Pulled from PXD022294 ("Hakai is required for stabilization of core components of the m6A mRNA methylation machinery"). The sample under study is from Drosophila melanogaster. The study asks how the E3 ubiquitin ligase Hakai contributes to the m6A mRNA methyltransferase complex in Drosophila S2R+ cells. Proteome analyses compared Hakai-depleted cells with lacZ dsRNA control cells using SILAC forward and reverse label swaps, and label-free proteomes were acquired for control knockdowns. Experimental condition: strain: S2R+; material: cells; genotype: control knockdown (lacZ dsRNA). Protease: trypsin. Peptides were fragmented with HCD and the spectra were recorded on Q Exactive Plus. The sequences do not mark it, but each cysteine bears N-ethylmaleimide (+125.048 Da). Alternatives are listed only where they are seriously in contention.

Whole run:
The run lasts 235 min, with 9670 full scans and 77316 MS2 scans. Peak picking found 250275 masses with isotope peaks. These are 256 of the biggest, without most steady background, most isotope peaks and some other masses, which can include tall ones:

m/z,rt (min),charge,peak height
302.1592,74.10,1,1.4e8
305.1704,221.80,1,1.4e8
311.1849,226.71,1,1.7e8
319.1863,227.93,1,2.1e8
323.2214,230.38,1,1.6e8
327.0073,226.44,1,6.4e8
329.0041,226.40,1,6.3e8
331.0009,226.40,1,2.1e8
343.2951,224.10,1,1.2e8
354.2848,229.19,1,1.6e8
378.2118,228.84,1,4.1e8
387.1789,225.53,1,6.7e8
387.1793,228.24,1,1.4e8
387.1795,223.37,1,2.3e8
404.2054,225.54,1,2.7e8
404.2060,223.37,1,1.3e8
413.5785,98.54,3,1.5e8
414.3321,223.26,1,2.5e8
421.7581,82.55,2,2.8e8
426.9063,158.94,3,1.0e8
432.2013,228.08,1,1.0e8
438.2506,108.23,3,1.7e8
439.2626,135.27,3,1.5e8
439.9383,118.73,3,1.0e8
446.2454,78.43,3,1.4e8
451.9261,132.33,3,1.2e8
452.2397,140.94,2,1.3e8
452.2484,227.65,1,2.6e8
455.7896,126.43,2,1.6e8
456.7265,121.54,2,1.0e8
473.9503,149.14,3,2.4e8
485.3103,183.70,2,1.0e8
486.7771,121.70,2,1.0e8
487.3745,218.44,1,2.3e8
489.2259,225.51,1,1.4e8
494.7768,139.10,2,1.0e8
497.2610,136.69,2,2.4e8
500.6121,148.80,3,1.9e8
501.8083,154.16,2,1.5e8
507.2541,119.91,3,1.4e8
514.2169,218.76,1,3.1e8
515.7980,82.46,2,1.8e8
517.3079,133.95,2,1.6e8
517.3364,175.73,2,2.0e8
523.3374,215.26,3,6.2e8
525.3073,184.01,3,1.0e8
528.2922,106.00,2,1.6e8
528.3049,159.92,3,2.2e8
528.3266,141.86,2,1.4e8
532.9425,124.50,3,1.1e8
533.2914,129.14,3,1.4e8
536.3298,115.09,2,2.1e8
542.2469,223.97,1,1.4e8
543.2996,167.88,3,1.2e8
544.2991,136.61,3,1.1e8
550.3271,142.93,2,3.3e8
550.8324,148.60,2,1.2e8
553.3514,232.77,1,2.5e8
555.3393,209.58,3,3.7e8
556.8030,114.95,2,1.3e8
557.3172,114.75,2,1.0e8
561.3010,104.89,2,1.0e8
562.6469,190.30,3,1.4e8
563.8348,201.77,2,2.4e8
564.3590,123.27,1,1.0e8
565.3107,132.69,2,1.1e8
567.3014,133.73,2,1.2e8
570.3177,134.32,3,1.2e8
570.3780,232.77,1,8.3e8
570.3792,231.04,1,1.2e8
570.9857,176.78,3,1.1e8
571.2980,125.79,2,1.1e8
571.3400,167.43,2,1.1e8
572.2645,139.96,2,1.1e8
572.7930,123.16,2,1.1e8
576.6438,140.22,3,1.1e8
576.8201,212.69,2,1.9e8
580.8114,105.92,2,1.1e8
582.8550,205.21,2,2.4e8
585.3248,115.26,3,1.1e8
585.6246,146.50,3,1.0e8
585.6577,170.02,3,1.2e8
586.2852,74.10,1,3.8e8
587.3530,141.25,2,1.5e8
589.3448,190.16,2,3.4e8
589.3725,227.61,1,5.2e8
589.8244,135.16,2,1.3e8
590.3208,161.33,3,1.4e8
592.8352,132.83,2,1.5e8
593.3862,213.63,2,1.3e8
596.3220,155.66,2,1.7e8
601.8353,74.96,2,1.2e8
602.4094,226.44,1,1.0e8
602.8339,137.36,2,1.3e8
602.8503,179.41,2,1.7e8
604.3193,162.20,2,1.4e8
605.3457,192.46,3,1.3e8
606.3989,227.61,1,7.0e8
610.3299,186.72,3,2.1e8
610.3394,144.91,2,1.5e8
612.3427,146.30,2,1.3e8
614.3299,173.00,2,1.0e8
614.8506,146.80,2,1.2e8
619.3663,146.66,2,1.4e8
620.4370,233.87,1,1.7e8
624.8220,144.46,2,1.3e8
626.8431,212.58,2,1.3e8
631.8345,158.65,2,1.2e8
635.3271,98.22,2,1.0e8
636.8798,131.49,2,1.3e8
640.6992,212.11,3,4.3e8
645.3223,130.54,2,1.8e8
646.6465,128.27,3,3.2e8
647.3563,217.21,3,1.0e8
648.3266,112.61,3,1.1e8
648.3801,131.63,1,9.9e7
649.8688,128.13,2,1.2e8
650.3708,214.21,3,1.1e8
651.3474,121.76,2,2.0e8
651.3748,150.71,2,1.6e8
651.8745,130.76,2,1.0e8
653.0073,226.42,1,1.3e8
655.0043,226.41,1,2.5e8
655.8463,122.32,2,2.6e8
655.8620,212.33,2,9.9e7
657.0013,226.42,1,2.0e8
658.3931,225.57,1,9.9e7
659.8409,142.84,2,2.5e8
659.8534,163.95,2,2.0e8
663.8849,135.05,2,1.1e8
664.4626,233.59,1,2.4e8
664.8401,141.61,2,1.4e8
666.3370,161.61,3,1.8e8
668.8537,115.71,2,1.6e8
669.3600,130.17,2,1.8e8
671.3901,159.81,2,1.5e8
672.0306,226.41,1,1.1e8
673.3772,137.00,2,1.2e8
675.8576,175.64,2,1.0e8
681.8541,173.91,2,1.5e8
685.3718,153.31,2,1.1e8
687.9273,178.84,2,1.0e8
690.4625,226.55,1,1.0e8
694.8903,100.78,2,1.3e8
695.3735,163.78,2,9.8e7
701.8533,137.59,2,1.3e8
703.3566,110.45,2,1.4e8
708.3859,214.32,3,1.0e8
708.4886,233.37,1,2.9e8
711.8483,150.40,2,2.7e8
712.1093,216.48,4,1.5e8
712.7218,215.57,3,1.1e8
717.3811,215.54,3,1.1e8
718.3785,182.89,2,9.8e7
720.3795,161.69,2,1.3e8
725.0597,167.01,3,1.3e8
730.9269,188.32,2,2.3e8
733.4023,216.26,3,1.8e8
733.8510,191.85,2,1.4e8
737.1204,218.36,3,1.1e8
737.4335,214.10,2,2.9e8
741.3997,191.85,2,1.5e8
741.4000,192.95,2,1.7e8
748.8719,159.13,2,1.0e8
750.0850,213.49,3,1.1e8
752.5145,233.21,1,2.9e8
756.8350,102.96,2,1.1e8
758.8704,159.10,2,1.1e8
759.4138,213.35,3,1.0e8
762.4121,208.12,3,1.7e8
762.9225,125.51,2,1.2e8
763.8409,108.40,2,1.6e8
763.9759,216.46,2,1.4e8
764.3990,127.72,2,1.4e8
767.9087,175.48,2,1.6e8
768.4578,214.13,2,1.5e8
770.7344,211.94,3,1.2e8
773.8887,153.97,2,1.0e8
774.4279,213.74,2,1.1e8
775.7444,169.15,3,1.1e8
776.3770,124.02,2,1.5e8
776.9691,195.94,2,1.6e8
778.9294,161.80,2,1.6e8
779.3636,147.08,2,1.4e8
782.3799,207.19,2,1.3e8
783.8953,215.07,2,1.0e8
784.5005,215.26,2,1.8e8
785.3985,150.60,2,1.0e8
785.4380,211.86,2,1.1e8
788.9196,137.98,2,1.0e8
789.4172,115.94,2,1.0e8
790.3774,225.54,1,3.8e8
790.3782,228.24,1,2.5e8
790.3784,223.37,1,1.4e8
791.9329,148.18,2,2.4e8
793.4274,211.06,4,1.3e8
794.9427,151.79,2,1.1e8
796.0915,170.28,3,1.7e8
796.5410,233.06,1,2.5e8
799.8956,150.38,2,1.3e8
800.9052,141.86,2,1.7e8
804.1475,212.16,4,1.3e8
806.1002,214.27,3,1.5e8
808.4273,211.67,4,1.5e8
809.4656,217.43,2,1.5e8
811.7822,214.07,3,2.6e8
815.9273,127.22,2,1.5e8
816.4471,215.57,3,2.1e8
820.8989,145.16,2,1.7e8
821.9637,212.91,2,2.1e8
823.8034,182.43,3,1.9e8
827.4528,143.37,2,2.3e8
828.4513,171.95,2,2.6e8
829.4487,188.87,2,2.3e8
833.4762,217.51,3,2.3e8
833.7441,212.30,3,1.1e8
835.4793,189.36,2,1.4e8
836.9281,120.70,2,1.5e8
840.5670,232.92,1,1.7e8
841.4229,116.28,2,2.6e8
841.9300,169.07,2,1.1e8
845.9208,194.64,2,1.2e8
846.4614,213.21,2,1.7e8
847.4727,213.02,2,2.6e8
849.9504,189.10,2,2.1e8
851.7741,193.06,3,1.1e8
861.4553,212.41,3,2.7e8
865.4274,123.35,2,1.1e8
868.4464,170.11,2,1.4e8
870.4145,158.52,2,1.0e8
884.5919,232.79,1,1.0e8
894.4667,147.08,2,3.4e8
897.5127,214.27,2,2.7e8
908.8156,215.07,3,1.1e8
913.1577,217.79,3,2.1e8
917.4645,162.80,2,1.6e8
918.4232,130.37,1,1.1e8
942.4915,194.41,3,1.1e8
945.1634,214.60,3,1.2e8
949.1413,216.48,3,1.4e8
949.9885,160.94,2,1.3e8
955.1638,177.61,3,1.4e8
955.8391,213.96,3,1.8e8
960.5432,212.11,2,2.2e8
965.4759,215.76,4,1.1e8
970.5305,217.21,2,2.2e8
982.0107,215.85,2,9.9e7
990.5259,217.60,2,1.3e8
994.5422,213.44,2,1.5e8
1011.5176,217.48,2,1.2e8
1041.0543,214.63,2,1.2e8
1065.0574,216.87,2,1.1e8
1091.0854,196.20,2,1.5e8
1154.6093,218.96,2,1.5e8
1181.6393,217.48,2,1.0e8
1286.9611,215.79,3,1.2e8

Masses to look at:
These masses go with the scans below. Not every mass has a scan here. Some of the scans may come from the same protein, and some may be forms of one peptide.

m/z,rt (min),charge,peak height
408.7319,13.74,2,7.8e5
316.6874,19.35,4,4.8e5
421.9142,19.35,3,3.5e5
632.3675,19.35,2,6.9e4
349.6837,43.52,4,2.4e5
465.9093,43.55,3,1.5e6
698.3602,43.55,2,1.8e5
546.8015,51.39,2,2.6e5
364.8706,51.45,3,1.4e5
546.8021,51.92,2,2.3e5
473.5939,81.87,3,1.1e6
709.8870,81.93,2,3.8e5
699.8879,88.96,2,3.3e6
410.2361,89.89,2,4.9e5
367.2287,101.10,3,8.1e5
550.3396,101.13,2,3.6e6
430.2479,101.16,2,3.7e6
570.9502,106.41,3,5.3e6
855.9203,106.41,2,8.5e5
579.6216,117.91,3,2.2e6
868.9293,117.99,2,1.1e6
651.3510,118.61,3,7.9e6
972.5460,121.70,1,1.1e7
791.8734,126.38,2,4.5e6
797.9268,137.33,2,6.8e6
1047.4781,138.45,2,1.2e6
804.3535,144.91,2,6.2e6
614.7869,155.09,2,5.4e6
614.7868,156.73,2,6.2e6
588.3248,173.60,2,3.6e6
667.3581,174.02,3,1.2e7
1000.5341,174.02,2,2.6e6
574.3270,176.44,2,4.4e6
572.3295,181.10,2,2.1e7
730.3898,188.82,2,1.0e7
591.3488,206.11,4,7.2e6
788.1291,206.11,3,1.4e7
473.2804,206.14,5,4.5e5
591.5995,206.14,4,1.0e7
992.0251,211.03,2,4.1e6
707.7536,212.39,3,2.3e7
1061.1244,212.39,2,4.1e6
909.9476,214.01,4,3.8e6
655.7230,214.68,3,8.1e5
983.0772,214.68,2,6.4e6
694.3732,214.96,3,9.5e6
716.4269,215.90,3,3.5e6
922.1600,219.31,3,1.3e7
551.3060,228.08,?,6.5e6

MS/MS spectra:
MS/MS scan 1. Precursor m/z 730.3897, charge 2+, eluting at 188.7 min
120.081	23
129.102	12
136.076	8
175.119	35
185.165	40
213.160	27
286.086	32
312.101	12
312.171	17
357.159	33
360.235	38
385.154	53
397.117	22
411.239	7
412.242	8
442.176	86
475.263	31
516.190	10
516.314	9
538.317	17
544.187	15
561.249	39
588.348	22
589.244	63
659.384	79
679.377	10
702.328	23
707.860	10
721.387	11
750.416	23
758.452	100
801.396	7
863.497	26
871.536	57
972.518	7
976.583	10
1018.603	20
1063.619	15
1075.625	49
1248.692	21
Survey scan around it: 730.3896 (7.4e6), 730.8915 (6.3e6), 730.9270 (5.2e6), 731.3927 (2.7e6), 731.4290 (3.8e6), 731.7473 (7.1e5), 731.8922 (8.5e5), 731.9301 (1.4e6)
Peak identities:
175.12,y1 +R
360.24,y3 +GK
475.26,y4 +D
588.35,y5 +I
659.38,y6 +A
758.45,y7 +V
871.54,y8 +I
1018.60,y9 +F
1075.63,y10 +G
538.32,y10²⁺
286.09,b2 +CG
385.15,b3 +V
442.18,b4 +G
589.24,b5 +F
702.33,b6 +I
801.40,b7 +V
357.16,a3
561.25,a5
721.39,precursor-H2O²⁺
185.17,IV-CO internal
213.16,IV internal
120.08,Imm-F
Possible sequences:
1) CGVGFIVAIDGKR: 0.99

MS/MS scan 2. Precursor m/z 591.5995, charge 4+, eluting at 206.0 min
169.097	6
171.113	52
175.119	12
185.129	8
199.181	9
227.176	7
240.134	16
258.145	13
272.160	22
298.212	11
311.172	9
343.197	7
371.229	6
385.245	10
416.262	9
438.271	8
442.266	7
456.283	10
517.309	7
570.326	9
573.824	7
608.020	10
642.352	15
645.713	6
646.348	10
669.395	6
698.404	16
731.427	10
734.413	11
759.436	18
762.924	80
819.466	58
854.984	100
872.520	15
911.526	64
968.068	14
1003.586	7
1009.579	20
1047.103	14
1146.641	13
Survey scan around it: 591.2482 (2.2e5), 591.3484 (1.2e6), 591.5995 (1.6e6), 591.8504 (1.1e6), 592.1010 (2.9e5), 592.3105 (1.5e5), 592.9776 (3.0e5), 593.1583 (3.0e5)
Peak identities:
175.12,y1 +R
416.26,y3 +LQ
517.31,y4 +T
646.35,y5 +E
759.44,y6 +I
872.52,y7 +L
1009.58,y8 +H
1146.64,y9 +H
573.82,y9²⁺
642.35,y10²⁺ +H
734.41,y12²⁺ +AL
762.92,y13²⁺ +G
819.47,y14²⁺ +L
854.98,y15²⁺ +A
570.33,y15³⁺
911.53,y16²⁺ +L
608.02,y16³⁺
968.07,y17²⁺ +L
645.71,y17³⁺
1003.59,y18²⁺ +A
669.40,y18³⁺
1047.10,y19²⁺ +S
698.40,y19³⁺
731.43,y20³⁺ +V
171.11,b2 +VA
185.13,AL internal
199.18,LL-CO internal
227.18,LL internal
240.13,AVS-H2O internal
258.15,AVS internal
272.16,SAL internal
298.21,ALL internal
343.20,TLQ internal
371.23,VSAL internal
385.25,SALL internal
Possible sequences:
1) VAVSALLALGALHHHLIETLQR isolated at M+1: 0.99

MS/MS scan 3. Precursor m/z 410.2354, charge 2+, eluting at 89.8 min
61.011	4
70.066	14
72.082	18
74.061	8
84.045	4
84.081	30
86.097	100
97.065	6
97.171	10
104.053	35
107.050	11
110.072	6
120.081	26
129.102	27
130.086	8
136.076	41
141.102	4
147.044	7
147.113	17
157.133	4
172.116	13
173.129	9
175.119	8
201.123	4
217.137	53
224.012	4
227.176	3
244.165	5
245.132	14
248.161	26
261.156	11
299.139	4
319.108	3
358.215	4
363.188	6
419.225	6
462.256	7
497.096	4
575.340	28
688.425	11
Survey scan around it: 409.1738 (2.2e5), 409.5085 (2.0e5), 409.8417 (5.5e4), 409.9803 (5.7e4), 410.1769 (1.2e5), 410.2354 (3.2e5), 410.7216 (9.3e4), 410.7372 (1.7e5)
Peak identities:
147.11,y1 +K
248.16,y2 +T
363.19,y3 +D
462.26,y4 +V
575.34,y5 +L
688.43,y6 +L
245.13,b2 +ML
358.22,b3 +L
129.10,y1-H2O
130.09,y1-NH3
217.14,a2
227.18,LL internal
72.08,Imm-V
74.06,Imm-T
84.08,Imm-K-NH3
86.10,Imm-L/I
104.05,Imm-M
Possible sequences:
1) MLLVDTK: 0.99

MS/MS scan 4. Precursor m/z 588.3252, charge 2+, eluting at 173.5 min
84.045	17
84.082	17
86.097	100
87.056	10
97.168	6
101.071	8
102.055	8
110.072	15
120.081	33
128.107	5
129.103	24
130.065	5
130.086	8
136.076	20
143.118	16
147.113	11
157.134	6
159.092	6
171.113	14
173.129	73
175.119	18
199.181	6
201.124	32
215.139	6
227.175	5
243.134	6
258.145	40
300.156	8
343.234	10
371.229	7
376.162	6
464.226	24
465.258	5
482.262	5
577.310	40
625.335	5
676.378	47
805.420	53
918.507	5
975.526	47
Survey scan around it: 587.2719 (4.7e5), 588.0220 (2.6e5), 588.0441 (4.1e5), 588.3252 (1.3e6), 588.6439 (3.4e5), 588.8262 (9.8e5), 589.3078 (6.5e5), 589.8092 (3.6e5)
Peak identities:
175.12,y1 +R
464.23,y3 +AW[Dioxidation]
577.31,y4 +I
676.38,y5 +V
805.42,y6 +E
918.51,y7 +L
975.53,y8 +G
201.12,b2 +SL
258.15,b3 +G
371.23,b4 +L
376.16,y2-NH3
482.26,b5-H2O
173.13,a2
343.23,a4
143.12,LG-CO internal
171.11,LG internal
215.14,LE-CO internal
243.13,LE internal
300.16,GLE internal
84.05,Imm-E-H2O
86.10,Imm-L/I
102.06,Imm-E
159.09,Imm-W
Possible sequences:
1) SLGLEVIAW[Dioxidation]R: 0.90

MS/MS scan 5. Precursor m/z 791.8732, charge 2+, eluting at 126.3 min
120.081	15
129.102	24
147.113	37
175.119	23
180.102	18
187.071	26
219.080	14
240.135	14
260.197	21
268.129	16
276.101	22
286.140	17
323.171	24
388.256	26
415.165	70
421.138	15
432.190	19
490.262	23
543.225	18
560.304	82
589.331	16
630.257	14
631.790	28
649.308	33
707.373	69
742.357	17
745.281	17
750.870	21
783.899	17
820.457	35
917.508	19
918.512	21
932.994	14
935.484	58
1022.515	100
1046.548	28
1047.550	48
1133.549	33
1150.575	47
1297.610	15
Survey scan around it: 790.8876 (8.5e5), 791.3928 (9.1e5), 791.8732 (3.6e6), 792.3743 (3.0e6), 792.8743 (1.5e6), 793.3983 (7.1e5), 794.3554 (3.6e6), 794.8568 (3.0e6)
Peak identities:
147.11,y1 +K
260.20,y2 +L
388.26,y3 +Q
560.30,y5 +GD
707.37,y6 +F
820.46,y7 +L
935.48,y8 +D
1022.52,y9 +S
1150.58,y10 +Q
1297.61,y11 +M[Oxidation]
649.31,y11²⁺
187.07,b2 +EG
286.14,b3 +V
129.10,y1-H2O
1133.55,y10-NH3
268.13,b3-H2O
415.17,b4-H2O
543.23,b5-H2O
630.26,b6-H2O
745.28,b7-H2O
276.10,M[Oxidation]Q internal
432.19,GVM[Oxidation]Q internal
120.08,Imm-F
Possible sequences:
1) EGVM[Oxidation]QSDLFGDQLK: 0.99
Likely co-fragmented peptide: MSSDIETNIVSVER (2+), giving y1 175.12, b2 219.08, b4 421.14, y4 490.26, y5 589.33, y8 917.51, y9 1046.55

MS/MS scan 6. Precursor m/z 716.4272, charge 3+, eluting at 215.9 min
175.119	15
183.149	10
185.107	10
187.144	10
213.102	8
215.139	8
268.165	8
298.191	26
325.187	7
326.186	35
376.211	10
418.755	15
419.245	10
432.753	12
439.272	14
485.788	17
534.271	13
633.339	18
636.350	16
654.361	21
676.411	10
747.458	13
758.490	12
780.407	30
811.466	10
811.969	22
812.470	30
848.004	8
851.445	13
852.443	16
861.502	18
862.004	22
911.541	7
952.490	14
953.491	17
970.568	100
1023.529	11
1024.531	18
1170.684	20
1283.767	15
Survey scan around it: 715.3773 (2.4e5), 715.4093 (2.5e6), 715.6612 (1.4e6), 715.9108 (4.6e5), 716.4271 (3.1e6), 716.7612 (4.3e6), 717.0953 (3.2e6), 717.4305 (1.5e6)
Peak identities:
175.12,y1 +R
758.49,y6
970.57,y8 +PD
485.79,y8²⁺
1170.68,y10 +SI
1283.77,y11 +L
747.46,y13²⁺ +PI
911.54,y16²⁺ +LTN
326.19,b2 +[Delta:H(2)C(2)]-IW
439.27,b3 +L
654.36,b5 +TN
636.35,b5-H2O
298.19,a2
187.14,LT-CO internal
215.14,LT internal
325.19,NPI internal
Possible sequences:
1) [Delta:H(2)C(2)]-IWLTNPILSIPDTQLLKR: 0.40

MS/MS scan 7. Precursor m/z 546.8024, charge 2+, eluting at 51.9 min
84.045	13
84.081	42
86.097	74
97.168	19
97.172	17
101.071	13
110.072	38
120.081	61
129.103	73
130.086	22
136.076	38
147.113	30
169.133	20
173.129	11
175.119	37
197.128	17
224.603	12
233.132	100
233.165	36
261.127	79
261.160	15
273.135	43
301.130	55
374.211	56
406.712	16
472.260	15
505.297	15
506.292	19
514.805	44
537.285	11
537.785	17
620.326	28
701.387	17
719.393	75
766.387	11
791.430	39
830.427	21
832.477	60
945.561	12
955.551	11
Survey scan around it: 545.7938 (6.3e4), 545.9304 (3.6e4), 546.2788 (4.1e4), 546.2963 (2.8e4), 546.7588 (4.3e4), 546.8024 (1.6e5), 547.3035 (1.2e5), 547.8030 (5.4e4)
Peak identities:
147.11,y1 +K
505.30,y4 +TKE
620.33,y5 +D
719.39,y6 +V
832.48,y7 +L
945.56,y8 +L
261.13,b2 +M[Oxidation]L
374.21,b3 +L
129.10,y1-H2O
130.09,y1-NH3
701.39,y6-H2O
197.13,b2-CH4SO
233.13,a2
514.81,precursor-CH4SO²⁺
84.05,Imm-E-H2O
84.08,Imm-K-NH3
86.10,Imm-L/I
Possible sequences:
1) M[Oxidation]LLVDTKEK: 0.99

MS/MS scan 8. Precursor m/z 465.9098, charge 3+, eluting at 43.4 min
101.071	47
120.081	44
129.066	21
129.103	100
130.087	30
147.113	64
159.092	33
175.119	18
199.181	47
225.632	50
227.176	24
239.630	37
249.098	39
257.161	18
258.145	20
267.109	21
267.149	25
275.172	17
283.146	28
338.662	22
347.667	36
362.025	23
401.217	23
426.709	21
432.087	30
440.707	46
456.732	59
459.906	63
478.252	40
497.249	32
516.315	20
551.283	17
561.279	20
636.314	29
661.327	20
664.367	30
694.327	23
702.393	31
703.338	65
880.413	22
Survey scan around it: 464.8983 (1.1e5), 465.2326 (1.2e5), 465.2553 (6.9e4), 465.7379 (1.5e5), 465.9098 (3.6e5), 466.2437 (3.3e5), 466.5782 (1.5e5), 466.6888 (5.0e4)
Peak identities:
147.11,y1 +K
275.17,y2 +Q
516.32,y4 +LQ
702.39,y5 +W
478.25,b4
239.63,b4²⁺
283.15,b5²⁺ +S
694.33,b6 +E
347.67,b6²⁺
880.41,b7 +W
440.71,b7²⁺
497.25,b8²⁺ +L
561.28,b9²⁺ +Q
129.10,y1-H2O
130.09,y1-NH3
257.16,y2-H2O
258.15,y2-NH3
338.66,b6-H2O²⁺
459.91,precursor-H2O³⁺
101.07,Imm-Q
159.09,Imm-W
Possible sequences:
1) SRPHSEWLQQK: 0.99

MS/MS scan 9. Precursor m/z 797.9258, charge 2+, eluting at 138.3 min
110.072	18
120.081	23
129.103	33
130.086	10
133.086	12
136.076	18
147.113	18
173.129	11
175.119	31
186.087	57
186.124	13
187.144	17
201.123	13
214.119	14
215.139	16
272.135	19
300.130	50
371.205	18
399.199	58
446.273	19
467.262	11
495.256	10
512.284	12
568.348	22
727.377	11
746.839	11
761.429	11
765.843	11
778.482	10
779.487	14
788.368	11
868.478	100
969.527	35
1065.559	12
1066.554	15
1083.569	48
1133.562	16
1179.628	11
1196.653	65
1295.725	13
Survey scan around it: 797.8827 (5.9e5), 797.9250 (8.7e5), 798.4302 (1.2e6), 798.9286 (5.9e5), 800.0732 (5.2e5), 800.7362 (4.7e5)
Peak identities:
147.11,y1 +K
868.48,y8
969.53,y9 +T
1083.57,y10 +N
1196.65,y11 +L
1295.73,y12 +V
186.09,b2 +NA
300.13,b3 +N
399.20,b4 +V
512.28,b5 +L
727.38,b7 +NT
129.10,y1-H2O
130.09,y1-NH3
201.12,y2-NH3
1065.56,y10-H2O
1179.63,y11-NH3
495.26,b5-NH3
272.14,a3
371.21,a4
186.12,NV-CO internal
214.12,NV internal
1066.55,y10-H2O M+1
Possible sequences:
1) NANVLNTPPVDELAK: 0.99

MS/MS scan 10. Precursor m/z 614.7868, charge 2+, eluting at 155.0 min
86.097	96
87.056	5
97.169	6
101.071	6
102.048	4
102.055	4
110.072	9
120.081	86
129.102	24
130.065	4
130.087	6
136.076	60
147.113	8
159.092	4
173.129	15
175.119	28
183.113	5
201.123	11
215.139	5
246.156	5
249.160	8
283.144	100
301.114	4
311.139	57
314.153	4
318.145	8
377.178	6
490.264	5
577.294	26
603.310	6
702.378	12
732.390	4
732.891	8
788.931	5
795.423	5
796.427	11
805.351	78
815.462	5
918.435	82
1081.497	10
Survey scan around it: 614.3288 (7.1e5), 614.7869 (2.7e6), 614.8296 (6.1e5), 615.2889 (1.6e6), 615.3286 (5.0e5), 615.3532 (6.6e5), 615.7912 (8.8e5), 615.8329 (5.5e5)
Peak identities:
175.12,y1 +R
377.18,y3 +SD
490.26,y4 +L
577.29,y5 +S
805.35,y6 +C
918.44,y7 +I
1081.50,y8 +Y
311.14,b2 +FY
283.14,a2
173.13,SL-CO internal
183.11,SL-H2O internal
201.12,SL internal
86.10,Imm-L/I
120.08,Imm-F
136.08,Imm-Y
Possible sequences:
1) FYICSLSDR: 0.99

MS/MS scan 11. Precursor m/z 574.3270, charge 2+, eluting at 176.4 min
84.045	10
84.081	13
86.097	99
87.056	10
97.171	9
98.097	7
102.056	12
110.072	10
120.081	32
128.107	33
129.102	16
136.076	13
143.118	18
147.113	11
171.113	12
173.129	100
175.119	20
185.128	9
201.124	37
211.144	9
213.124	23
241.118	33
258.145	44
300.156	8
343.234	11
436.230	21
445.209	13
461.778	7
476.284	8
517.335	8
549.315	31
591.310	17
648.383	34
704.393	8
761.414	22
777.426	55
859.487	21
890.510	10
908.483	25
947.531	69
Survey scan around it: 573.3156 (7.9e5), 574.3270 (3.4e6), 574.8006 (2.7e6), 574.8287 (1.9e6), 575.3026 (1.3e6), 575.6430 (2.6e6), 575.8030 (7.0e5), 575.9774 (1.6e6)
Relative to scan 4, the neutral mass is about 28.00 Da lighter. Recurring here: that scan's b2, b3 and y1. Shifted by that mass: that scan's y3 to 436.23, y4 to 549.32, y5 to 648.38, y6 to 777.43, y7 to 890.51.
Peak identities:
175.12,y1 +R
436.23,y3 +AW[Trp->Kynurenin]
549.32,y4 +I
648.38,y5 +V
777.43,y6 +E
890.51,y7 +L
947.53,y8 +G
201.12,b2 +SL
258.15,b3 +G
173.13,a2
143.12,LG-CO internal
171.11,LG internal
185.13,IA internal
300.16,GLE internal
84.05,Imm-E-H2O
86.10,Imm-L/I
102.06,Imm-E
Possible sequences:
1) SLGLEVIAW[Trp->Kynurenin]R: 0.90

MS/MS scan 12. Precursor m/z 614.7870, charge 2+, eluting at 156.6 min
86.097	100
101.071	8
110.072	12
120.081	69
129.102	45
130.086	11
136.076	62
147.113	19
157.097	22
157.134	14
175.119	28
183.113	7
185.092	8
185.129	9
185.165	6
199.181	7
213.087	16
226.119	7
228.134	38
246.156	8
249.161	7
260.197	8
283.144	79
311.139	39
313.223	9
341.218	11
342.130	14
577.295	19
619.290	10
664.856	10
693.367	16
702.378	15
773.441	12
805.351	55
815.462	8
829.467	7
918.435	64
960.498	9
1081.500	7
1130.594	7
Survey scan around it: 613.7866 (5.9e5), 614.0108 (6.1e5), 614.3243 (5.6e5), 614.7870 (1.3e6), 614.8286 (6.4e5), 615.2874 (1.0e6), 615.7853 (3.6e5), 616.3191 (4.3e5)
Same precursor as scan 10, but 2 min later. The peaks in common include scan 10's b2, y1, y5, y6, y7 and y8.
Peak identities:
175.12,y1 +R
577.30,y5
805.35,y6 +C
918.44,y7 +I
1081.50,y8 +Y
311.14,b2 +FY
283.14,a2
86.10,Imm-L/I
120.08,Imm-F
136.08,Imm-Y
Possible sequences:
1) FYICSLSDR: 0.99

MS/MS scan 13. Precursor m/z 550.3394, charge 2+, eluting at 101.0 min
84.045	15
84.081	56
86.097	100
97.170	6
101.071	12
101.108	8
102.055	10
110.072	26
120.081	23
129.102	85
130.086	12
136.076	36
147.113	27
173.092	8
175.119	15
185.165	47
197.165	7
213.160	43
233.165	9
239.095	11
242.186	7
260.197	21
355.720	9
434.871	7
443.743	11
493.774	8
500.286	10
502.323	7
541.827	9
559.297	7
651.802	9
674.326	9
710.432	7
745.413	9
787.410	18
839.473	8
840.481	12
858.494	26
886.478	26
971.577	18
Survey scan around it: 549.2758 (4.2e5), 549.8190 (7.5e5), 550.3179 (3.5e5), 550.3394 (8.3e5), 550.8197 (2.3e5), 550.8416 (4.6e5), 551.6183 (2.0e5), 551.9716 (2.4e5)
Peak identities:
147.11,y1 +K
260.20,y2 +L
502.32,y4 +IE
745.41,y6 +QD
858.49,y7 +I
971.58,y8 +L
242.19,b2 +KL
840.48,b7
129.10,y1-H2O
130.09,y1-NH3
233.17,b4-H2O²⁺
101.11,a1
541.83,precursor-NH3²⁺
84.05,Imm-E-H2O
84.08,Imm-K-NH3
86.10,Imm-L/I
101.07,Imm-Q
102.06,Imm-E
Possible sequences:
1) KLIQDIELK: 0.99
Likely co-fragmented peptide: VLVLDHQFK (2+), giving b2 213.16, y4 559.30, y5 674.33, y6 787.41, y7 886.48

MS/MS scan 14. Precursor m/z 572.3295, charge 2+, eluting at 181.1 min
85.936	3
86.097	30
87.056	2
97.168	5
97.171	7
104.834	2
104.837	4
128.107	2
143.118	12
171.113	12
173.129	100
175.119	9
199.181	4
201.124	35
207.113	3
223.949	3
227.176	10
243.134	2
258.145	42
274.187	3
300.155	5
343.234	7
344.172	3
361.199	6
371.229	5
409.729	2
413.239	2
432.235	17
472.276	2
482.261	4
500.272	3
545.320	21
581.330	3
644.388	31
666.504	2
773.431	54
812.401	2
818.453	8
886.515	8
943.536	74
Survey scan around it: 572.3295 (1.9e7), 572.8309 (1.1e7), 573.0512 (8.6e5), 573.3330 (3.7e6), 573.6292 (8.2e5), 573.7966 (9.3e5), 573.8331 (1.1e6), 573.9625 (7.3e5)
Compared with scan 11, the neutral mass is about 3.99 Da lighter. The peaks in common include scan 11's b2, b3 and y1. Shifted by that mass: scan 11's y3 to 432.24, y4 to 545.32, y5 to 644.39, y6 to 773.43, y7 to 886.52.
Peak identities:
175.12,y1 +R
361.20,y2 +W
432.24,y3 +A
545.32,y4 +I
644.39,y5 +V
773.43,y6 +E
886.52,y7 +L
943.54,y8 +G
472.28,y8²⁺
201.12,b2 +SL
258.15,b3 +G
371.23,b4 +L
500.27,b5 +E
344.17,y2-NH3
482.26,b5-H2O
581.33,b6-H2O
173.13,a2
343.23,a4
143.12,LG-CO internal
171.11,LG internal
243.13,LE internal
300.16,GLE internal
413.24,LGLE internal
86.10,Imm-L/I
Possible sequences:
1) SLGLEVIAWR: 0.99

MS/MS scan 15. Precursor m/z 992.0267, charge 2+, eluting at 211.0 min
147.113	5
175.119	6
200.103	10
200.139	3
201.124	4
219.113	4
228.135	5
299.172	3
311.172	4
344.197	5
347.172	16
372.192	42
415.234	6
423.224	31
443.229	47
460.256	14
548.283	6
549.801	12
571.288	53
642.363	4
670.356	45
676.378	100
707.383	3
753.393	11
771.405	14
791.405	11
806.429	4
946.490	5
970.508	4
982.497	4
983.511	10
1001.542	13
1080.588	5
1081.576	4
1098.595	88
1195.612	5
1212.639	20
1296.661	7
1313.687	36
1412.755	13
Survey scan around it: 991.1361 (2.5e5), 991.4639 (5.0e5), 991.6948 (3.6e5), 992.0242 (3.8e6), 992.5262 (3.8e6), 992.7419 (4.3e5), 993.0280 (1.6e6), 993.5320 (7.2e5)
Peak identities:
147.11,y1 +K
676.38,y5
791.41,y6 +D
1001.54,y8 +PI
1098.60,y9 +P
549.80,y9²⁺
1212.64,y10 +N
1313.69,y11 +T
1412.76,y12 +V
806.43,y14²⁺ +AQ
372.19,b3 +[Gln->pyro-Glu]-QLF
443.23,b4 +A
571.29,b5 +Q
670.36,b6 +V
771.41,b7 +T
982.50,b9 +NP
415.23,y3-NH3
1080.59,y9-H2O
1081.58,y9-NH3
1195.61,y10-NH3
1296.66,y11-NH3
753.39,b7-H2O
344.20,a3
642.36,a6
983.51,precursor-NH3²⁺
200.10,AQ internal
200.14,QV-CO internal
201.12,VT internal
219.11,FA internal
228.14,QV internal
299.17,AQV internal
347.17,FAQ internal
423.22,PPID internal
460.26,LFAQ internal
Possible sequences:
1) [Gln->pyro-Glu]-QLFAQVTNPPIDPFREK: 0.90

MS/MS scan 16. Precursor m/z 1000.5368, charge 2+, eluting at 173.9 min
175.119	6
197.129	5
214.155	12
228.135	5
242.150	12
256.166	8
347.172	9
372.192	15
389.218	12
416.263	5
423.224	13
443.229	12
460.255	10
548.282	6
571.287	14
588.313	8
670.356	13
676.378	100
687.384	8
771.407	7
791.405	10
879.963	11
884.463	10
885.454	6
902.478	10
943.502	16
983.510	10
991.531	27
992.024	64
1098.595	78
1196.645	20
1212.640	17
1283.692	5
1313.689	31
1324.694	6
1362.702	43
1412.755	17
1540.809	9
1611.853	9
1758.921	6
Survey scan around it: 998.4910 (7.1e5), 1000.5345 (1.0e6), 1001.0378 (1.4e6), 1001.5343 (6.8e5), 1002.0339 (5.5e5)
Against scan 15, this peptide measures about 17.02 Da heavier. Shared peaks include scan 15's y5, y6, y9, y10, y11 and y12. Shifted by that mass: that scan's b3 to 389.22, b4 to 460.26, b5 to 588.31, b6 to 687.38.
Peak identities:
676.38,y5
791.41,y6 +D
1098.60,y9 +PPI
1212.64,y10 +N
1313.69,y11 +T
1412.76,y12 +V
1540.81,y13 +Q
1611.85,y14 +A
1758.92,y15 +F
879.96,y15²⁺
242.15,b2 +QL
389.22,b3 +F
460.26,b4 +A
588.31,b5 +Q
687.38,b6 +V
902.48,b8 +TN
1324.69,b12
372.19,b3-NH3
443.23,b4-NH3
571.29,b5-NH3
670.36,b6-NH3
771.41,b7-NH3
884.46,b8-H2O
885.45,b8-NH3
214.16,a2
991.53,precursor-H2O²⁺
992.02,precursor-NH3²⁺
228.14,QV internal
347.17,FAQ internal
423.22,PPID internal
Possible sequences:
1) QLFAQVTNPPIDPFREK: 0.99

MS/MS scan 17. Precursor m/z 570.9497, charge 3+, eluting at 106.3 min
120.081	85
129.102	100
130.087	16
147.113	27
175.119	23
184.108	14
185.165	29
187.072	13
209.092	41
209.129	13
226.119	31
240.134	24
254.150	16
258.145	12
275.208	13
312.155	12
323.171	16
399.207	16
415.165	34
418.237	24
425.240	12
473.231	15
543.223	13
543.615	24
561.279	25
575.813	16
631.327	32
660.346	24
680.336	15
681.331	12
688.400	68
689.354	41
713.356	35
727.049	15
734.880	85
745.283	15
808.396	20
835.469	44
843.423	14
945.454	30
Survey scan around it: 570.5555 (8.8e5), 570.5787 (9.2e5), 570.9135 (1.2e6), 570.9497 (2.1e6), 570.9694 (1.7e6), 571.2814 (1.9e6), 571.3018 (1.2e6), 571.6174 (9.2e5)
Compared with scan 5, this peptide measures about 128.10 Da heavier. Shared peaks include scan 5's b2 and y1. Moved by the same mass, divided by the ion's charge: scan 5's y5 to 688.40 (y6 here), y6 to 835.47 (y7 here), y11²⁺ to 713.36 (y12²⁺ here).
Peak identities:
147.11,y1 +K
275.21,y2 +K
688.40,y6
835.47,y7 +F
418.24,y7²⁺
575.81,y10²⁺ +SDL
713.36,y12²⁺ +M[Oxidation]Q
187.07,b2 +EG
129.10,y1-H2O
130.09,y1-NH3
631.33,y11-NH3²⁺
415.17,b4-H2O
543.22,b5-H2O
745.28,b7-H2O
258.15,a3
120.08,Imm-F
Possible sequences:
1) EGVM[Oxidation]QSDLFGDQLKK: 0.99

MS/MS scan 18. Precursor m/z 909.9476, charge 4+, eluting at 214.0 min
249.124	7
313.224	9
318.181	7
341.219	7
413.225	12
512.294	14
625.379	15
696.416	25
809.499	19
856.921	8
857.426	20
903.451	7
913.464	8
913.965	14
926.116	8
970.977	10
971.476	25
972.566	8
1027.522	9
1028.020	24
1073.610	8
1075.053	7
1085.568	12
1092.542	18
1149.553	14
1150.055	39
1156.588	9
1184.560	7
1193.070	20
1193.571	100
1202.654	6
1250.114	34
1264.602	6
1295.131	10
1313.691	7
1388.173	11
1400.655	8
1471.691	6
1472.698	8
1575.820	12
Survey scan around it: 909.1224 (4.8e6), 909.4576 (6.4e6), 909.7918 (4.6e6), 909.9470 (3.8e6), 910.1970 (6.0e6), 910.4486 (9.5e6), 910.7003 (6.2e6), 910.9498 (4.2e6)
Peak identities:
413.23,y3 +HTR
512.29,y4 +V
625.38,y5 +L
696.42,y6 +A
809.50,y7 +L
972.57,y8 +Y
1073.61,y9 +T
1202.65,y10 +E
1575.82,y13 +PEF
1295.13,y21²⁺
1388.17,y22²⁺ +W
318.18,b3 +GLF
Possible sequences:
1) GLFTSDQLWDYYTDLKDPEFETYLALVHTR: 0.90

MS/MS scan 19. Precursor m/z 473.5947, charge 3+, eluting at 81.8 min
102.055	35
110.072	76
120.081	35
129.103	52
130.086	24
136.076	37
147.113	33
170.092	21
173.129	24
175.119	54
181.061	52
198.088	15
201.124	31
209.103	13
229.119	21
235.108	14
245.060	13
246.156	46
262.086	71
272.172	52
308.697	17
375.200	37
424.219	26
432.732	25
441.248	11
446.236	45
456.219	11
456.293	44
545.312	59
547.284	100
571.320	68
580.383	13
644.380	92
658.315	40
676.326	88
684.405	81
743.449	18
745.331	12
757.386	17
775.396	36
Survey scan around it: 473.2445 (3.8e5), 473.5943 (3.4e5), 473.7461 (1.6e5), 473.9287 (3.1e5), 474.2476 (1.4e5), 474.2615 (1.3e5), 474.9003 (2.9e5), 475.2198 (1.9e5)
Peak identities:
175.12,y1 +R
246.16,y2 +A
446.24,y4 +AE
547.28,y5 +T
676.33,y6 +E
775.40,y7 +V
545.31,b5
644.38,b6 +V
743.45,b7 +V
658.32,y6-H2O
757.39,y7-H2O
580.38,b6-CH4SO
201.12,VE-CO internal
229.12,VE internal
102.06,Imm-E
Possible sequences:
1) M[Oxidation]KVGIVVETAEAR: 0.99

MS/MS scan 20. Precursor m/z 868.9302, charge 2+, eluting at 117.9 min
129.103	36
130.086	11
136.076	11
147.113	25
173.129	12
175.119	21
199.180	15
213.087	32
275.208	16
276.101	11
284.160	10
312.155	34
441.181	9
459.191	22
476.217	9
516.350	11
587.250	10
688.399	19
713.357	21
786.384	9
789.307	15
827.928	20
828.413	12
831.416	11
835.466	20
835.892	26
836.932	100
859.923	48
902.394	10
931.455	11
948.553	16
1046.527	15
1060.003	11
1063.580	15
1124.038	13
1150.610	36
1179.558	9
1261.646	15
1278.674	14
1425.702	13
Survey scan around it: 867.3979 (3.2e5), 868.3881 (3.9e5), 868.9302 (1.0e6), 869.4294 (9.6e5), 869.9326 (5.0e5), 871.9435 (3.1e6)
Relative to scan 17, the neutral mass is about 26.02 Da heavier. Shared peaks include scan 17's y1, y2, y6, y7 and y12²⁺. Shifted by that mass: scan 17's b2 to 213.09.
Peak identities:
147.11,y1 +K
275.21,y2 +K
516.35,y4 +QL
688.40,y6 +GD
835.47,y7 +F
948.55,y8 +L
1063.58,y9 +D
1150.61,y10 +S
1278.67,y11 +Q
1425.70,y12 +M[Oxidation]
713.36,y12²⁺
213.09,b2 +[Delta:H(2)C(2)]-EG
312.16,b3 +V
459.19,b4 +M[Oxidation]
587.25,b5 +Q
789.31,b7 +SD
902.39,b8 +L
129.10,y1-H2O
130.09,y1-NH3
1261.65,y11-NH3
441.18,b4-H2O
284.16,a3
836.93,precursor-CH4SO²⁺
859.92,precursor-H2O²⁺
276.10,M[Oxidation]Q internal
Possible sequences:
1) [Delta:H(2)C(2)]-EGVM[Oxidation]QSDLFGDQLKK: 0.85

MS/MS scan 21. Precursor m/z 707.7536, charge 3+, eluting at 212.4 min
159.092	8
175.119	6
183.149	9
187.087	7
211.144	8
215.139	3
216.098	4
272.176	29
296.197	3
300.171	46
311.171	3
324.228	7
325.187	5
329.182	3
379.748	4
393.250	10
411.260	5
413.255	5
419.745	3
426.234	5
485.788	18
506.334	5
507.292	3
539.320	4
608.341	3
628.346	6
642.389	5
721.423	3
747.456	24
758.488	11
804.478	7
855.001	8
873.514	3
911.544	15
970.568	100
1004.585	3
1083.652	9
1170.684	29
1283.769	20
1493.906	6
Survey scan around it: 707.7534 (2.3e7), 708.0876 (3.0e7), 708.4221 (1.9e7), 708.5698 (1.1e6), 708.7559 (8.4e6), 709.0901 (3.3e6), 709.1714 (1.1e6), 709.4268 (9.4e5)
Peak identities:
175.12,y1 +R
758.49,y6
379.75,y6²⁺
873.51,y7 +D
970.57,y8 +P
485.79,y8²⁺
1083.65,y9 +I
1170.68,y10 +S
1283.77,y11 +L
642.39,y11²⁺
1493.91,y13 +PI
747.46,y13²⁺
804.48,y14²⁺ +N
855.00,y15²⁺ +T
911.54,y16²⁺ +L
1004.59,y17²⁺ +W
300.17,b2 +IW
413.26,b3 +L
628.35,b5 +TN
272.18,a2
183.15,PI-CO internal
211.14,PI internal
215.14,LT internal
216.10,TN internal
311.17,LTN-H2O internal
324.23,PIL internal
325.19,NPI internal
329.18,LTN internal
411.26,PILS internal
426.23,LTNP internal
159.09,Imm-W
Possible sequences:
1) IWLTNPILSIPDTQLLKR: 0.99

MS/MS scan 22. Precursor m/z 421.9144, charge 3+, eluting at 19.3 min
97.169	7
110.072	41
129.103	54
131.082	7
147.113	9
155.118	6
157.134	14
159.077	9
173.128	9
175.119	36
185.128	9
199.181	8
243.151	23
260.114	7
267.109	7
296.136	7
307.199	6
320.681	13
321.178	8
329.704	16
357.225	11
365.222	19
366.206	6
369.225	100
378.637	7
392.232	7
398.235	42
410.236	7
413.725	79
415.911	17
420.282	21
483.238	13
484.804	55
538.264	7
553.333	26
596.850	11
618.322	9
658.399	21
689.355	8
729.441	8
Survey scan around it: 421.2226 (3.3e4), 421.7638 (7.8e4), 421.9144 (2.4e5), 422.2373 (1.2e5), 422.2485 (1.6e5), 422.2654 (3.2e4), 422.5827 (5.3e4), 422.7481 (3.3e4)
Peak identities:
175.12,y1 +R
243.15,y4²⁺ +PGR
307.20,y5²⁺ +K
420.28,y7²⁺ +LI
484.80,y8²⁺ +E
553.33,y9²⁺ +H
369.23,y9³⁺
596.85,y10²⁺ +S
398.24,y10³⁺
159.08,b2 +AS
296.14,b3 +H
538.26,b5 +EL
131.08,a2
415.91,precursor-H2O³⁺
110.07,Imm-H
Possible sequences:
1) ASHELIKPGRR: 0.99

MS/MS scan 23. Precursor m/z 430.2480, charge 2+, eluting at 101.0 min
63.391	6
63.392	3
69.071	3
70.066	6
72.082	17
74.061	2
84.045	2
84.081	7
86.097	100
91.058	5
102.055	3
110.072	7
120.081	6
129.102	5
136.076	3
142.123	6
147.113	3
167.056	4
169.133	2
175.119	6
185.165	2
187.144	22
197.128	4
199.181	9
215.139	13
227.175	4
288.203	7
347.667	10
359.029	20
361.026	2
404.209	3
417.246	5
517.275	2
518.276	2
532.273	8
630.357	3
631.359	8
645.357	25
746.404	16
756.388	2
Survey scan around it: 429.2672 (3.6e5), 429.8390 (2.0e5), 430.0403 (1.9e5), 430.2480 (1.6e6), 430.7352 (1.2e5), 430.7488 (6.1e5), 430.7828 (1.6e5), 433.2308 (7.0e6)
Peak identities:
175.12,y1 +R
288.20,y2 +I
417.25,y3 +E
532.27,y4 +D
645.36,y5 +L
746.40,y6 +T
215.14,b2 +IT
197.13,b2-H2O
187.14,a2
74.06,Imm-T
84.05,Imm-E-H2O
86.10,Imm-L/I
102.06,Imm-E
Possible sequences:
1) ITLDEIR: 0.99

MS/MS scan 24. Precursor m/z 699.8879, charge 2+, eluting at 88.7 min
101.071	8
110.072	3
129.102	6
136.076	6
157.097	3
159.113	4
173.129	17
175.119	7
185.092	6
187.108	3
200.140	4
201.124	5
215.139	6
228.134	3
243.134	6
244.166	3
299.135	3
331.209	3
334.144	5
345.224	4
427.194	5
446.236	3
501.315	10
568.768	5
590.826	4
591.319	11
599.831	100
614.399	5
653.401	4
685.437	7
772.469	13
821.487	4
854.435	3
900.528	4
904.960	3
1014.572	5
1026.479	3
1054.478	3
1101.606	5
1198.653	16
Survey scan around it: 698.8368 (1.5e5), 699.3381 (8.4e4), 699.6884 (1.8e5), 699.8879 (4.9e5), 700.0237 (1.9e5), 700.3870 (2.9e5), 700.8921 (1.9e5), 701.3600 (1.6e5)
Peak identities:
175.12,y1 +R
345.22,y3 +VA
501.32,y5 +GV
614.40,y6 +I
685.44,y7 +A
772.47,y8 +S
900.53,y9 +Q
1014.57,y10 +N
1101.61,y11 +S
1198.65,y12 +P
599.83,y12²⁺
201.12,b2 +TV
590.83,y12-H2O²⁺
591.32,y12-NH3²⁺
173.13,a2
129.10,GV-CO internal
157.10,GV internal
185.09,PS internal
299.14,PSN internal
427.19,PSNQ internal
101.07,Imm-Q
Possible sequences:
1) TVPSNQSAIGVVAR: 0.99

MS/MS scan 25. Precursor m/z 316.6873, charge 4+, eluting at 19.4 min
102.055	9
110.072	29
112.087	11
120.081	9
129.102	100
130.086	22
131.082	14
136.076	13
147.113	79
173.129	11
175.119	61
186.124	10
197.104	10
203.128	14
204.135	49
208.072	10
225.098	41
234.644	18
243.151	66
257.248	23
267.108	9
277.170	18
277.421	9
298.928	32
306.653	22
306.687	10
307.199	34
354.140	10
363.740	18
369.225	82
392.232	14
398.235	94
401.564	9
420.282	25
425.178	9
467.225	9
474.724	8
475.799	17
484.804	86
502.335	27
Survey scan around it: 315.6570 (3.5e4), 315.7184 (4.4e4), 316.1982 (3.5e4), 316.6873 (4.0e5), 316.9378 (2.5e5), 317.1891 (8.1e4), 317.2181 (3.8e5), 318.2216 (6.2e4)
Same neutral mass as scan 22, in a different charge state and at about the same time. Recurring here: that scan's y1, y4²⁺, y5²⁺, y7²⁺, y8²⁺, y9³⁺ and y10³⁺.
Peak identities:
175.12,y1 +R
130.09,y3³⁺ +GR
243.15,y4²⁺ +P
307.20,y5²⁺ +K
363.74,y6²⁺ +I
420.28,y7²⁺ +L
484.80,y8²⁺ +E
369.23,y9³⁺ +H
277.17,y9⁴⁺
398.24,y10³⁺ +S
298.93,y10⁴⁺
425.18,b4
475.80,y8-H2O²⁺
131.08,a2
197.10,SH-CO internal
225.10,SH internal
267.11,HE internal
354.14,SHE internal
467.23,SHEL internal
102.06,Imm-E
110.07,Imm-H
112.09,Imm-R-NH3
277.42,y9⁴⁺ M+1
Possible sequences:
1) ASHELIKPGRR: 0.99

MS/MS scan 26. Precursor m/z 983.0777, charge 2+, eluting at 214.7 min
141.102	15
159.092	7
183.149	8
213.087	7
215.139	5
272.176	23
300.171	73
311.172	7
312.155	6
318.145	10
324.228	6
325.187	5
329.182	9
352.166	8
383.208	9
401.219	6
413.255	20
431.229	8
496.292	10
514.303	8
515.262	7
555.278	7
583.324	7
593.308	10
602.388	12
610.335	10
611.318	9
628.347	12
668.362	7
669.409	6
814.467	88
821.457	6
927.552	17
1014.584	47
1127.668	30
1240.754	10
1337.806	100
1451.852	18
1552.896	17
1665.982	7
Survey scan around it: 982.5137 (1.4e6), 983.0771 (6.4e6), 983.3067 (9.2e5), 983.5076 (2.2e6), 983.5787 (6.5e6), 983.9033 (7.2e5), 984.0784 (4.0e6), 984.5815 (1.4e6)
Relative to scan 21, this peptide measures about 156.10 Da lighter. The peaks in common include that scan's b2, b3 and b5. Moved by the same mass: that scan's y6 to 602.39 (y5 here), y8 to 814.47 (y7 here), y9 to 927.55 (y8 here), y10 to 1014.58 (y9 here), y11 to 1127.67 (y10 here).
Peak identities:
602.39,y5
814.47,y7 +PD
927.55,y8 +I
1014.58,y9 +S
1127.67,y10 +L
1240.75,y11 +I
1337.81,y12 +P
669.41,y12²⁺
1451.85,y13 +N
1552.90,y14 +T
1665.98,y15 +L
300.17,b2 +IW
413.26,b3 +L
514.30,b4 +T
628.35,b5 +N
496.29,b4-H2O
610.34,b5-H2O
611.32,b5-NH3
821.46,b7-NH3
272.18,a2
213.09,PD internal
215.14,LT internal
311.17,LTN-H2O internal
324.23,PIL internal
325.19,NPI internal
329.18,LTN internal
383.21,WLT-H2O internal
401.22,WLT internal
515.26,WLTN internal
555.28,PDTQL internal
668.36,PDTQLL internal
159.09,Imm-W
Possible sequences:
1) IWLTNPILSIPDTQLLK: 0.99

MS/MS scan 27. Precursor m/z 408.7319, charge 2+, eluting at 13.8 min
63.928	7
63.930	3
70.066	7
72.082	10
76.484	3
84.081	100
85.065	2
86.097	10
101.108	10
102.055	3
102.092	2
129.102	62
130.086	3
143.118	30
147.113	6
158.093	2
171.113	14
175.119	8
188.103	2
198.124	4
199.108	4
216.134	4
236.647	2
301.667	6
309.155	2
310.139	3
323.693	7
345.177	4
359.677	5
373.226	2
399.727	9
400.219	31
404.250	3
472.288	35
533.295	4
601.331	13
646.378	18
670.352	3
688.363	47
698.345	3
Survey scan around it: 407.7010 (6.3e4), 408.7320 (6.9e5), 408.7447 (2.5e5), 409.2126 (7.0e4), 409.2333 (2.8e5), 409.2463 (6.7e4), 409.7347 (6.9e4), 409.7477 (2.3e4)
Peak identities:
175.12,y1 +R
472.29,y4 +PLS
236.65,y4²⁺
601.33,y5 +E
688.36,y6 +S
216.13,b2 +KS
345.18,b3 +E
158.09,y1-NH3
670.35,y6-H2O
198.12,b2-H2O
199.11,b2-NH3
101.11,a1
399.73,precursor-H2O²⁺
400.22,precursor-NH3²⁺
70.07,Imm-P
84.08,Imm-K-NH3
86.10,Imm-L/I
102.06,Imm-E
Possible sequences:
1) KSEPLSR: 0.98

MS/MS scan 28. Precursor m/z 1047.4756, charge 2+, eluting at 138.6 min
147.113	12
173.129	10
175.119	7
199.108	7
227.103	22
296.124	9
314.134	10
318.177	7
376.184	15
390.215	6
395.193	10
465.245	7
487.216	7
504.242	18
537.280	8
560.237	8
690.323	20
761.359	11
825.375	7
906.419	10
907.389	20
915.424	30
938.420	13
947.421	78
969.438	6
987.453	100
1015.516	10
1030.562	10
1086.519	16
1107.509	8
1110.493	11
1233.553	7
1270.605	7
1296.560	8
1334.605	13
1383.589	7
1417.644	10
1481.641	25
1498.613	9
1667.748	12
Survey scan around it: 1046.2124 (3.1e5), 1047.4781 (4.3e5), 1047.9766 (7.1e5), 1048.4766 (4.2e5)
Peak identities:
147.11,y1 +K
376.18,y3 +ND
504.24,y4 +Q
690.32,y5 +W
761.36,y6 +A
987.45,y8 +PE
1086.52,y9 +V
1233.55,y10 +M[Oxidation]
1334.61,y11 +T
1481.64,y12 +M[Oxidation]
1667.75,y14 +SV
947.42,y16²⁺ +PE
1107.51,b10
487.22,y4-NH3
969.44,y8-H2O
1270.61,y11-CH4SO
1417.64,y12-CH4SO
825.38,y14-H2O²⁺
915.42,y16-CH4SO²⁺
938.42,y16-H2O²⁺
173.13,a2
199.11,PE-CO internal
227.10,PE internal
296.12,PES-H2O internal
314.13,PES internal
560.24,PESVM[Oxidation] internal
Possible sequences:
1) SLPESVM[Oxidation]TM[Oxidation]VPEAWQNDK: 0.99

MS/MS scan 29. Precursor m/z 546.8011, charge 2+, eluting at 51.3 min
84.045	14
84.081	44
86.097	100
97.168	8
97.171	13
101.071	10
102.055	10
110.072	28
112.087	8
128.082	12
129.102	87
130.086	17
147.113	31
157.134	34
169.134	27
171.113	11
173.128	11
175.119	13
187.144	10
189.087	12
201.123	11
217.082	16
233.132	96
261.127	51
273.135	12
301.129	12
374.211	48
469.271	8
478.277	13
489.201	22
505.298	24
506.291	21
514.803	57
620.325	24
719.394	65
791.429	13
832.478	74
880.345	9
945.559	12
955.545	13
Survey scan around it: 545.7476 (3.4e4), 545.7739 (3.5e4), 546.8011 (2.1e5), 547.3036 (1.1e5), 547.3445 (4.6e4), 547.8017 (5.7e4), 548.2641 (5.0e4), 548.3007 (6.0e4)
Same precursor as scan 7. Recurring here: scan 7's b2, b3, y1, y4, y5, y6, y7 and y8.
Peak identities:
147.11,y1 +K
505.30,y4 +TKE
620.33,y5 +D
719.39,y6 +V
832.48,y7 +L
945.56,y8 +L
261.13,b2 +M[Oxidation]L
374.21,b3 +L
129.10,y1-H2O
130.09,y1-NH3
233.13,a2
514.80,precursor-CH4SO²⁺
189.09,DT-CO internal
217.08,DT internal
84.05,Imm-E-H2O
84.08,Imm-K-NH3
86.10,Imm-L/I
102.06,Imm-E
Possible sequences:
1) M[Oxidation]LLVDTKEK: 0.99

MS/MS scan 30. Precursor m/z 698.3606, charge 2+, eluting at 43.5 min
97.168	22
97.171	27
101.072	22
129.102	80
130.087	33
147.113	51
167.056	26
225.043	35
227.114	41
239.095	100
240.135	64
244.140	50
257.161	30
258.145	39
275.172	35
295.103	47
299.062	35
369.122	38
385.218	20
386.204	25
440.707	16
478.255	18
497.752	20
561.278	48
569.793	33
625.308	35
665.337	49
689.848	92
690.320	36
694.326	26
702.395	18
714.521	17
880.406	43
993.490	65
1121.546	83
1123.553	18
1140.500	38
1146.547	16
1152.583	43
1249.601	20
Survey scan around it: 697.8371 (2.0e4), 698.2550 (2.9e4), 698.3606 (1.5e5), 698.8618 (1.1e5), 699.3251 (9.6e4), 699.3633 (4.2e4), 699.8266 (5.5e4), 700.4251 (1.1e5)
Same neutral mass as scan 8, at another charge and at about the same time. Recurring here: that scan's b4, b6, b7, b7²⁺, b9²⁺, y1, y2 and y5.
Peak identities:
147.11,y1 +K
275.17,y2 +Q
702.40,y5 +WLQ
1152.58,y9
244.14,b2 +SR
478.26,b4 +PH
694.33,b6 +SE
880.41,b7 +W
440.71,b7²⁺
993.49,b8 +L
1121.55,b9 +Q
561.28,b9²⁺
1249.60,b10 +Q
625.31,b10²⁺
129.10,y1-H2O
130.09,y1-NH3
257.16,y2-H2O
258.15,y2-NH3
385.22,y3-H2O
386.20,y3-NH3
227.11,b2-NH3
689.85,precursor-NH3²⁺
101.07,Imm-Q
Possible sequences:
1) SRPHSEWLQQK: 0.99

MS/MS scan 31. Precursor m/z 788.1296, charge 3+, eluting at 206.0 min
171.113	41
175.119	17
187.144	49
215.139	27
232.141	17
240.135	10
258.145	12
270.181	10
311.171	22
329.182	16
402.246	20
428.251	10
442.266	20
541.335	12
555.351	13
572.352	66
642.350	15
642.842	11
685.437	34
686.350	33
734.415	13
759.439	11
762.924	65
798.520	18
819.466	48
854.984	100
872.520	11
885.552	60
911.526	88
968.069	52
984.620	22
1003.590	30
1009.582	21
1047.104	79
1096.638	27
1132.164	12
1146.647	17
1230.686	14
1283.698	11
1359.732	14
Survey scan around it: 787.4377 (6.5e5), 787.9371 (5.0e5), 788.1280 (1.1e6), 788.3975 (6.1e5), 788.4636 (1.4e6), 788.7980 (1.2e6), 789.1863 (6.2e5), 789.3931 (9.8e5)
Peak identities:
175.12,y1 +R
759.44,y6
872.52,y7 +L
1009.58,y8 +H
1146.65,y9 +H
1283.70,y10 +H
642.35,y10²⁺
734.42,y12²⁺ +AL
762.92,y13²⁺ +G
819.47,y14²⁺ +L
854.98,y15²⁺ +A
911.53,y16²⁺ +L
968.07,y17²⁺ +L
1003.59,y18²⁺ +A
1047.10,y19²⁺ +S
1096.64,y20²⁺ +V
1132.16,y21²⁺ +A
171.11,b2 +VA
270.18,b3 +V
428.25,b5 +SA
541.34,b6 +L
187.14,TL-CO internal
215.14,TL internal
240.14,AVS-H2O internal
258.15,AVS internal
329.18,AVSA internal
Possible sequences:
1) VAVSALLALGALHHHLIETLQR: 0.99

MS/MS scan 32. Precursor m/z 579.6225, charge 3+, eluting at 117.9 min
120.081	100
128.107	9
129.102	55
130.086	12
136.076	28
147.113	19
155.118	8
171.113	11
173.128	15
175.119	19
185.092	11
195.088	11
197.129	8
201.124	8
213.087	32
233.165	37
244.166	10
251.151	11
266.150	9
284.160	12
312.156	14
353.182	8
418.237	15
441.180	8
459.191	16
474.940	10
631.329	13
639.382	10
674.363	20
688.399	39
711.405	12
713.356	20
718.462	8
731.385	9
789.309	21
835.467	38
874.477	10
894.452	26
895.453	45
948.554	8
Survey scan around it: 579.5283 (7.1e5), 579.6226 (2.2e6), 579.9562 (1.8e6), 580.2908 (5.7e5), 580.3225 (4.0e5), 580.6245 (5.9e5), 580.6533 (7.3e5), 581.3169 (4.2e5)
The same neutral mass as scan 20, at another charge and at about the same time. Recurring here: that scan's b3, b4, b7, y1, y6, y7, y8 and y12²⁺.
Peak identities:
147.11,y1 +K
688.40,y6
835.47,y7 +F
418.24,y7²⁺
948.55,y8 +L
713.36,y12²⁺
213.09,b2 +[Delta:H(2)C(2)]-EG
312.16,b3 +V
459.19,b4 +M[Oxidation]
789.31,b7 +QSD
129.10,y1-H2O
130.09,y1-NH3
631.33,y11-NH3²⁺
441.18,b4-H2O
185.09,a2
284.16,a3
120.08,Imm-F
Possible sequences:
1) [Delta:H(2)C(2)]-EGVM[Oxidation]QSDLFGDQLKK: 0.90

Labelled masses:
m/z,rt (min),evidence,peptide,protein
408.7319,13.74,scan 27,KSEPLSR,Glts
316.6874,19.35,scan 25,ASHELIKPGRR,Glts
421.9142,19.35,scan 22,ASHELIKPGRR,Glts
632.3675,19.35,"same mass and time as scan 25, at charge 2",ASHELIKPGRR,Glts
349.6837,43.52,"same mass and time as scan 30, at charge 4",SRPHSEWLQQK,Glts
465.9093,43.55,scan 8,SRPHSEWLQQK,Glts
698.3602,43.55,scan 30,SRPHSEWLQQK,Glts
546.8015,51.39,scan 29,M[Oxidation]LLVDTKEK,Glts
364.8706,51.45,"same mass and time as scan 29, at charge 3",M[Oxidation]LLVDTKEK,Glts
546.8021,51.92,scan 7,M[Oxidation]LLVDTKEK,Glts
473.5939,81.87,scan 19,M[Oxidation]KVGIVVETAEAR,Glts
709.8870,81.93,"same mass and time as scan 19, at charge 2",M[Oxidation]KVGIVVETAEAR,Glts
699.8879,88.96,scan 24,TVPSNQSAIGVVAR,Glts
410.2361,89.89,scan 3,MLLVDTK,Glts
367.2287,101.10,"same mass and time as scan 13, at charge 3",KLIQDIELK,Glts
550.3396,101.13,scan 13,KLIQDIELK,Glts
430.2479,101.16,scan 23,ITLDEIR,Glts
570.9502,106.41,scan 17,EGVM[Oxidation]QSDLFGDQLKK,Glts
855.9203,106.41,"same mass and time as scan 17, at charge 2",EGVM[Oxidation]QSDLFGDQLKK,Glts
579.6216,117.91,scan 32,[Delta:H(2)C(2)]-EGVM[Oxidation]QSDLFGDQLKK,Glts
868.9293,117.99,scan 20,[Delta:H(2)C(2)]-EGVM[Oxidation]QSDLFGDQLKK,Glts
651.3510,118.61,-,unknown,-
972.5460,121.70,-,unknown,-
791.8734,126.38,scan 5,EGVM[Oxidation]QSDLFGDQLK,Glts
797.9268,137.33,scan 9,NANVLNTPPVDELAK,Glts
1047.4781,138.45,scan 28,SLPESVM[Oxidation]TM[Oxidation]VPEAWQNDK,Glts
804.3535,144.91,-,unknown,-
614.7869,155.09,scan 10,FYICSLSDR,Glts
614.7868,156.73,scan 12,FYICSLSDR,Glts
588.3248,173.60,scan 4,SLGLEVIAW[Dioxidation]R,Glts
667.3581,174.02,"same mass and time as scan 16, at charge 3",QLFAQVTNPPIDPFREK,Glts
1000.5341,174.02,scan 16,QLFAQVTNPPIDPFREK,Glts
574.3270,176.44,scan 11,SLGLEVIAW[Trp->Kynurenin]R,Glts
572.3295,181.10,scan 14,SLGLEVIAWR,Glts
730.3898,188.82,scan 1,CGVGFIVAIDGKR,Glts
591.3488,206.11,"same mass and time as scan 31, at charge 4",VAVSALLALGALHHHLIETLQR,Glts
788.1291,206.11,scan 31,VAVSALLALGALHHHLIETLQR,Glts
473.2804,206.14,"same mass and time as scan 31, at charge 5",VAVSALLALGALHHHLIETLQR,Glts
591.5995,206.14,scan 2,VAVSALLALGALHHHLIETLQR isolated at M+1,Glts
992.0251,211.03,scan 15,[Gln->pyro-Glu]-QLFAQVTNPPIDPFREK,Glts
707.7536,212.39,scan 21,IWLTNPILSIPDTQLLKR,Glts
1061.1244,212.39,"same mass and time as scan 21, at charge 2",IWLTNPILSIPDTQLLKR,Glts
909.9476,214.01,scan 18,GLFTSDQLWDYYTDLKDPEFETYLALVHTR,Glts
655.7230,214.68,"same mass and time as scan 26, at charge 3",IWLTNPILSIPDTQLLK,Glts
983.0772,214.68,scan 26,IWLTNPILSIPDTQLLK,Glts
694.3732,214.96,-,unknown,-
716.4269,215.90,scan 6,[Delta:H(2)C(2)]-IWLTNPILSIPDTQLLKR (only a guess),"Glts, if the peptide is right"
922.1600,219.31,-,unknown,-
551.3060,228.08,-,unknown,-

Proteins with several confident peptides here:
- Scans 1, 2, 3, 4, 5, 7, 8, 9, 10, 11, 12, 13, 14, 15, 16, 17, 18, 19, 20, 21, 22, 23, 24, 25, 26, 27, 28, 29, 30, 31 and 32: 21 peptides of Glutamate synthase [NADH] (Glts, M9NFH8). These scans cover residues 88-100, 184-214, 240-259, 265-294, 332-346, 375-392, 475-492, 498-508, 510-531, 594-610, 636-653 and 712-746 of its 2115 residues. Scan 6 may belong here too.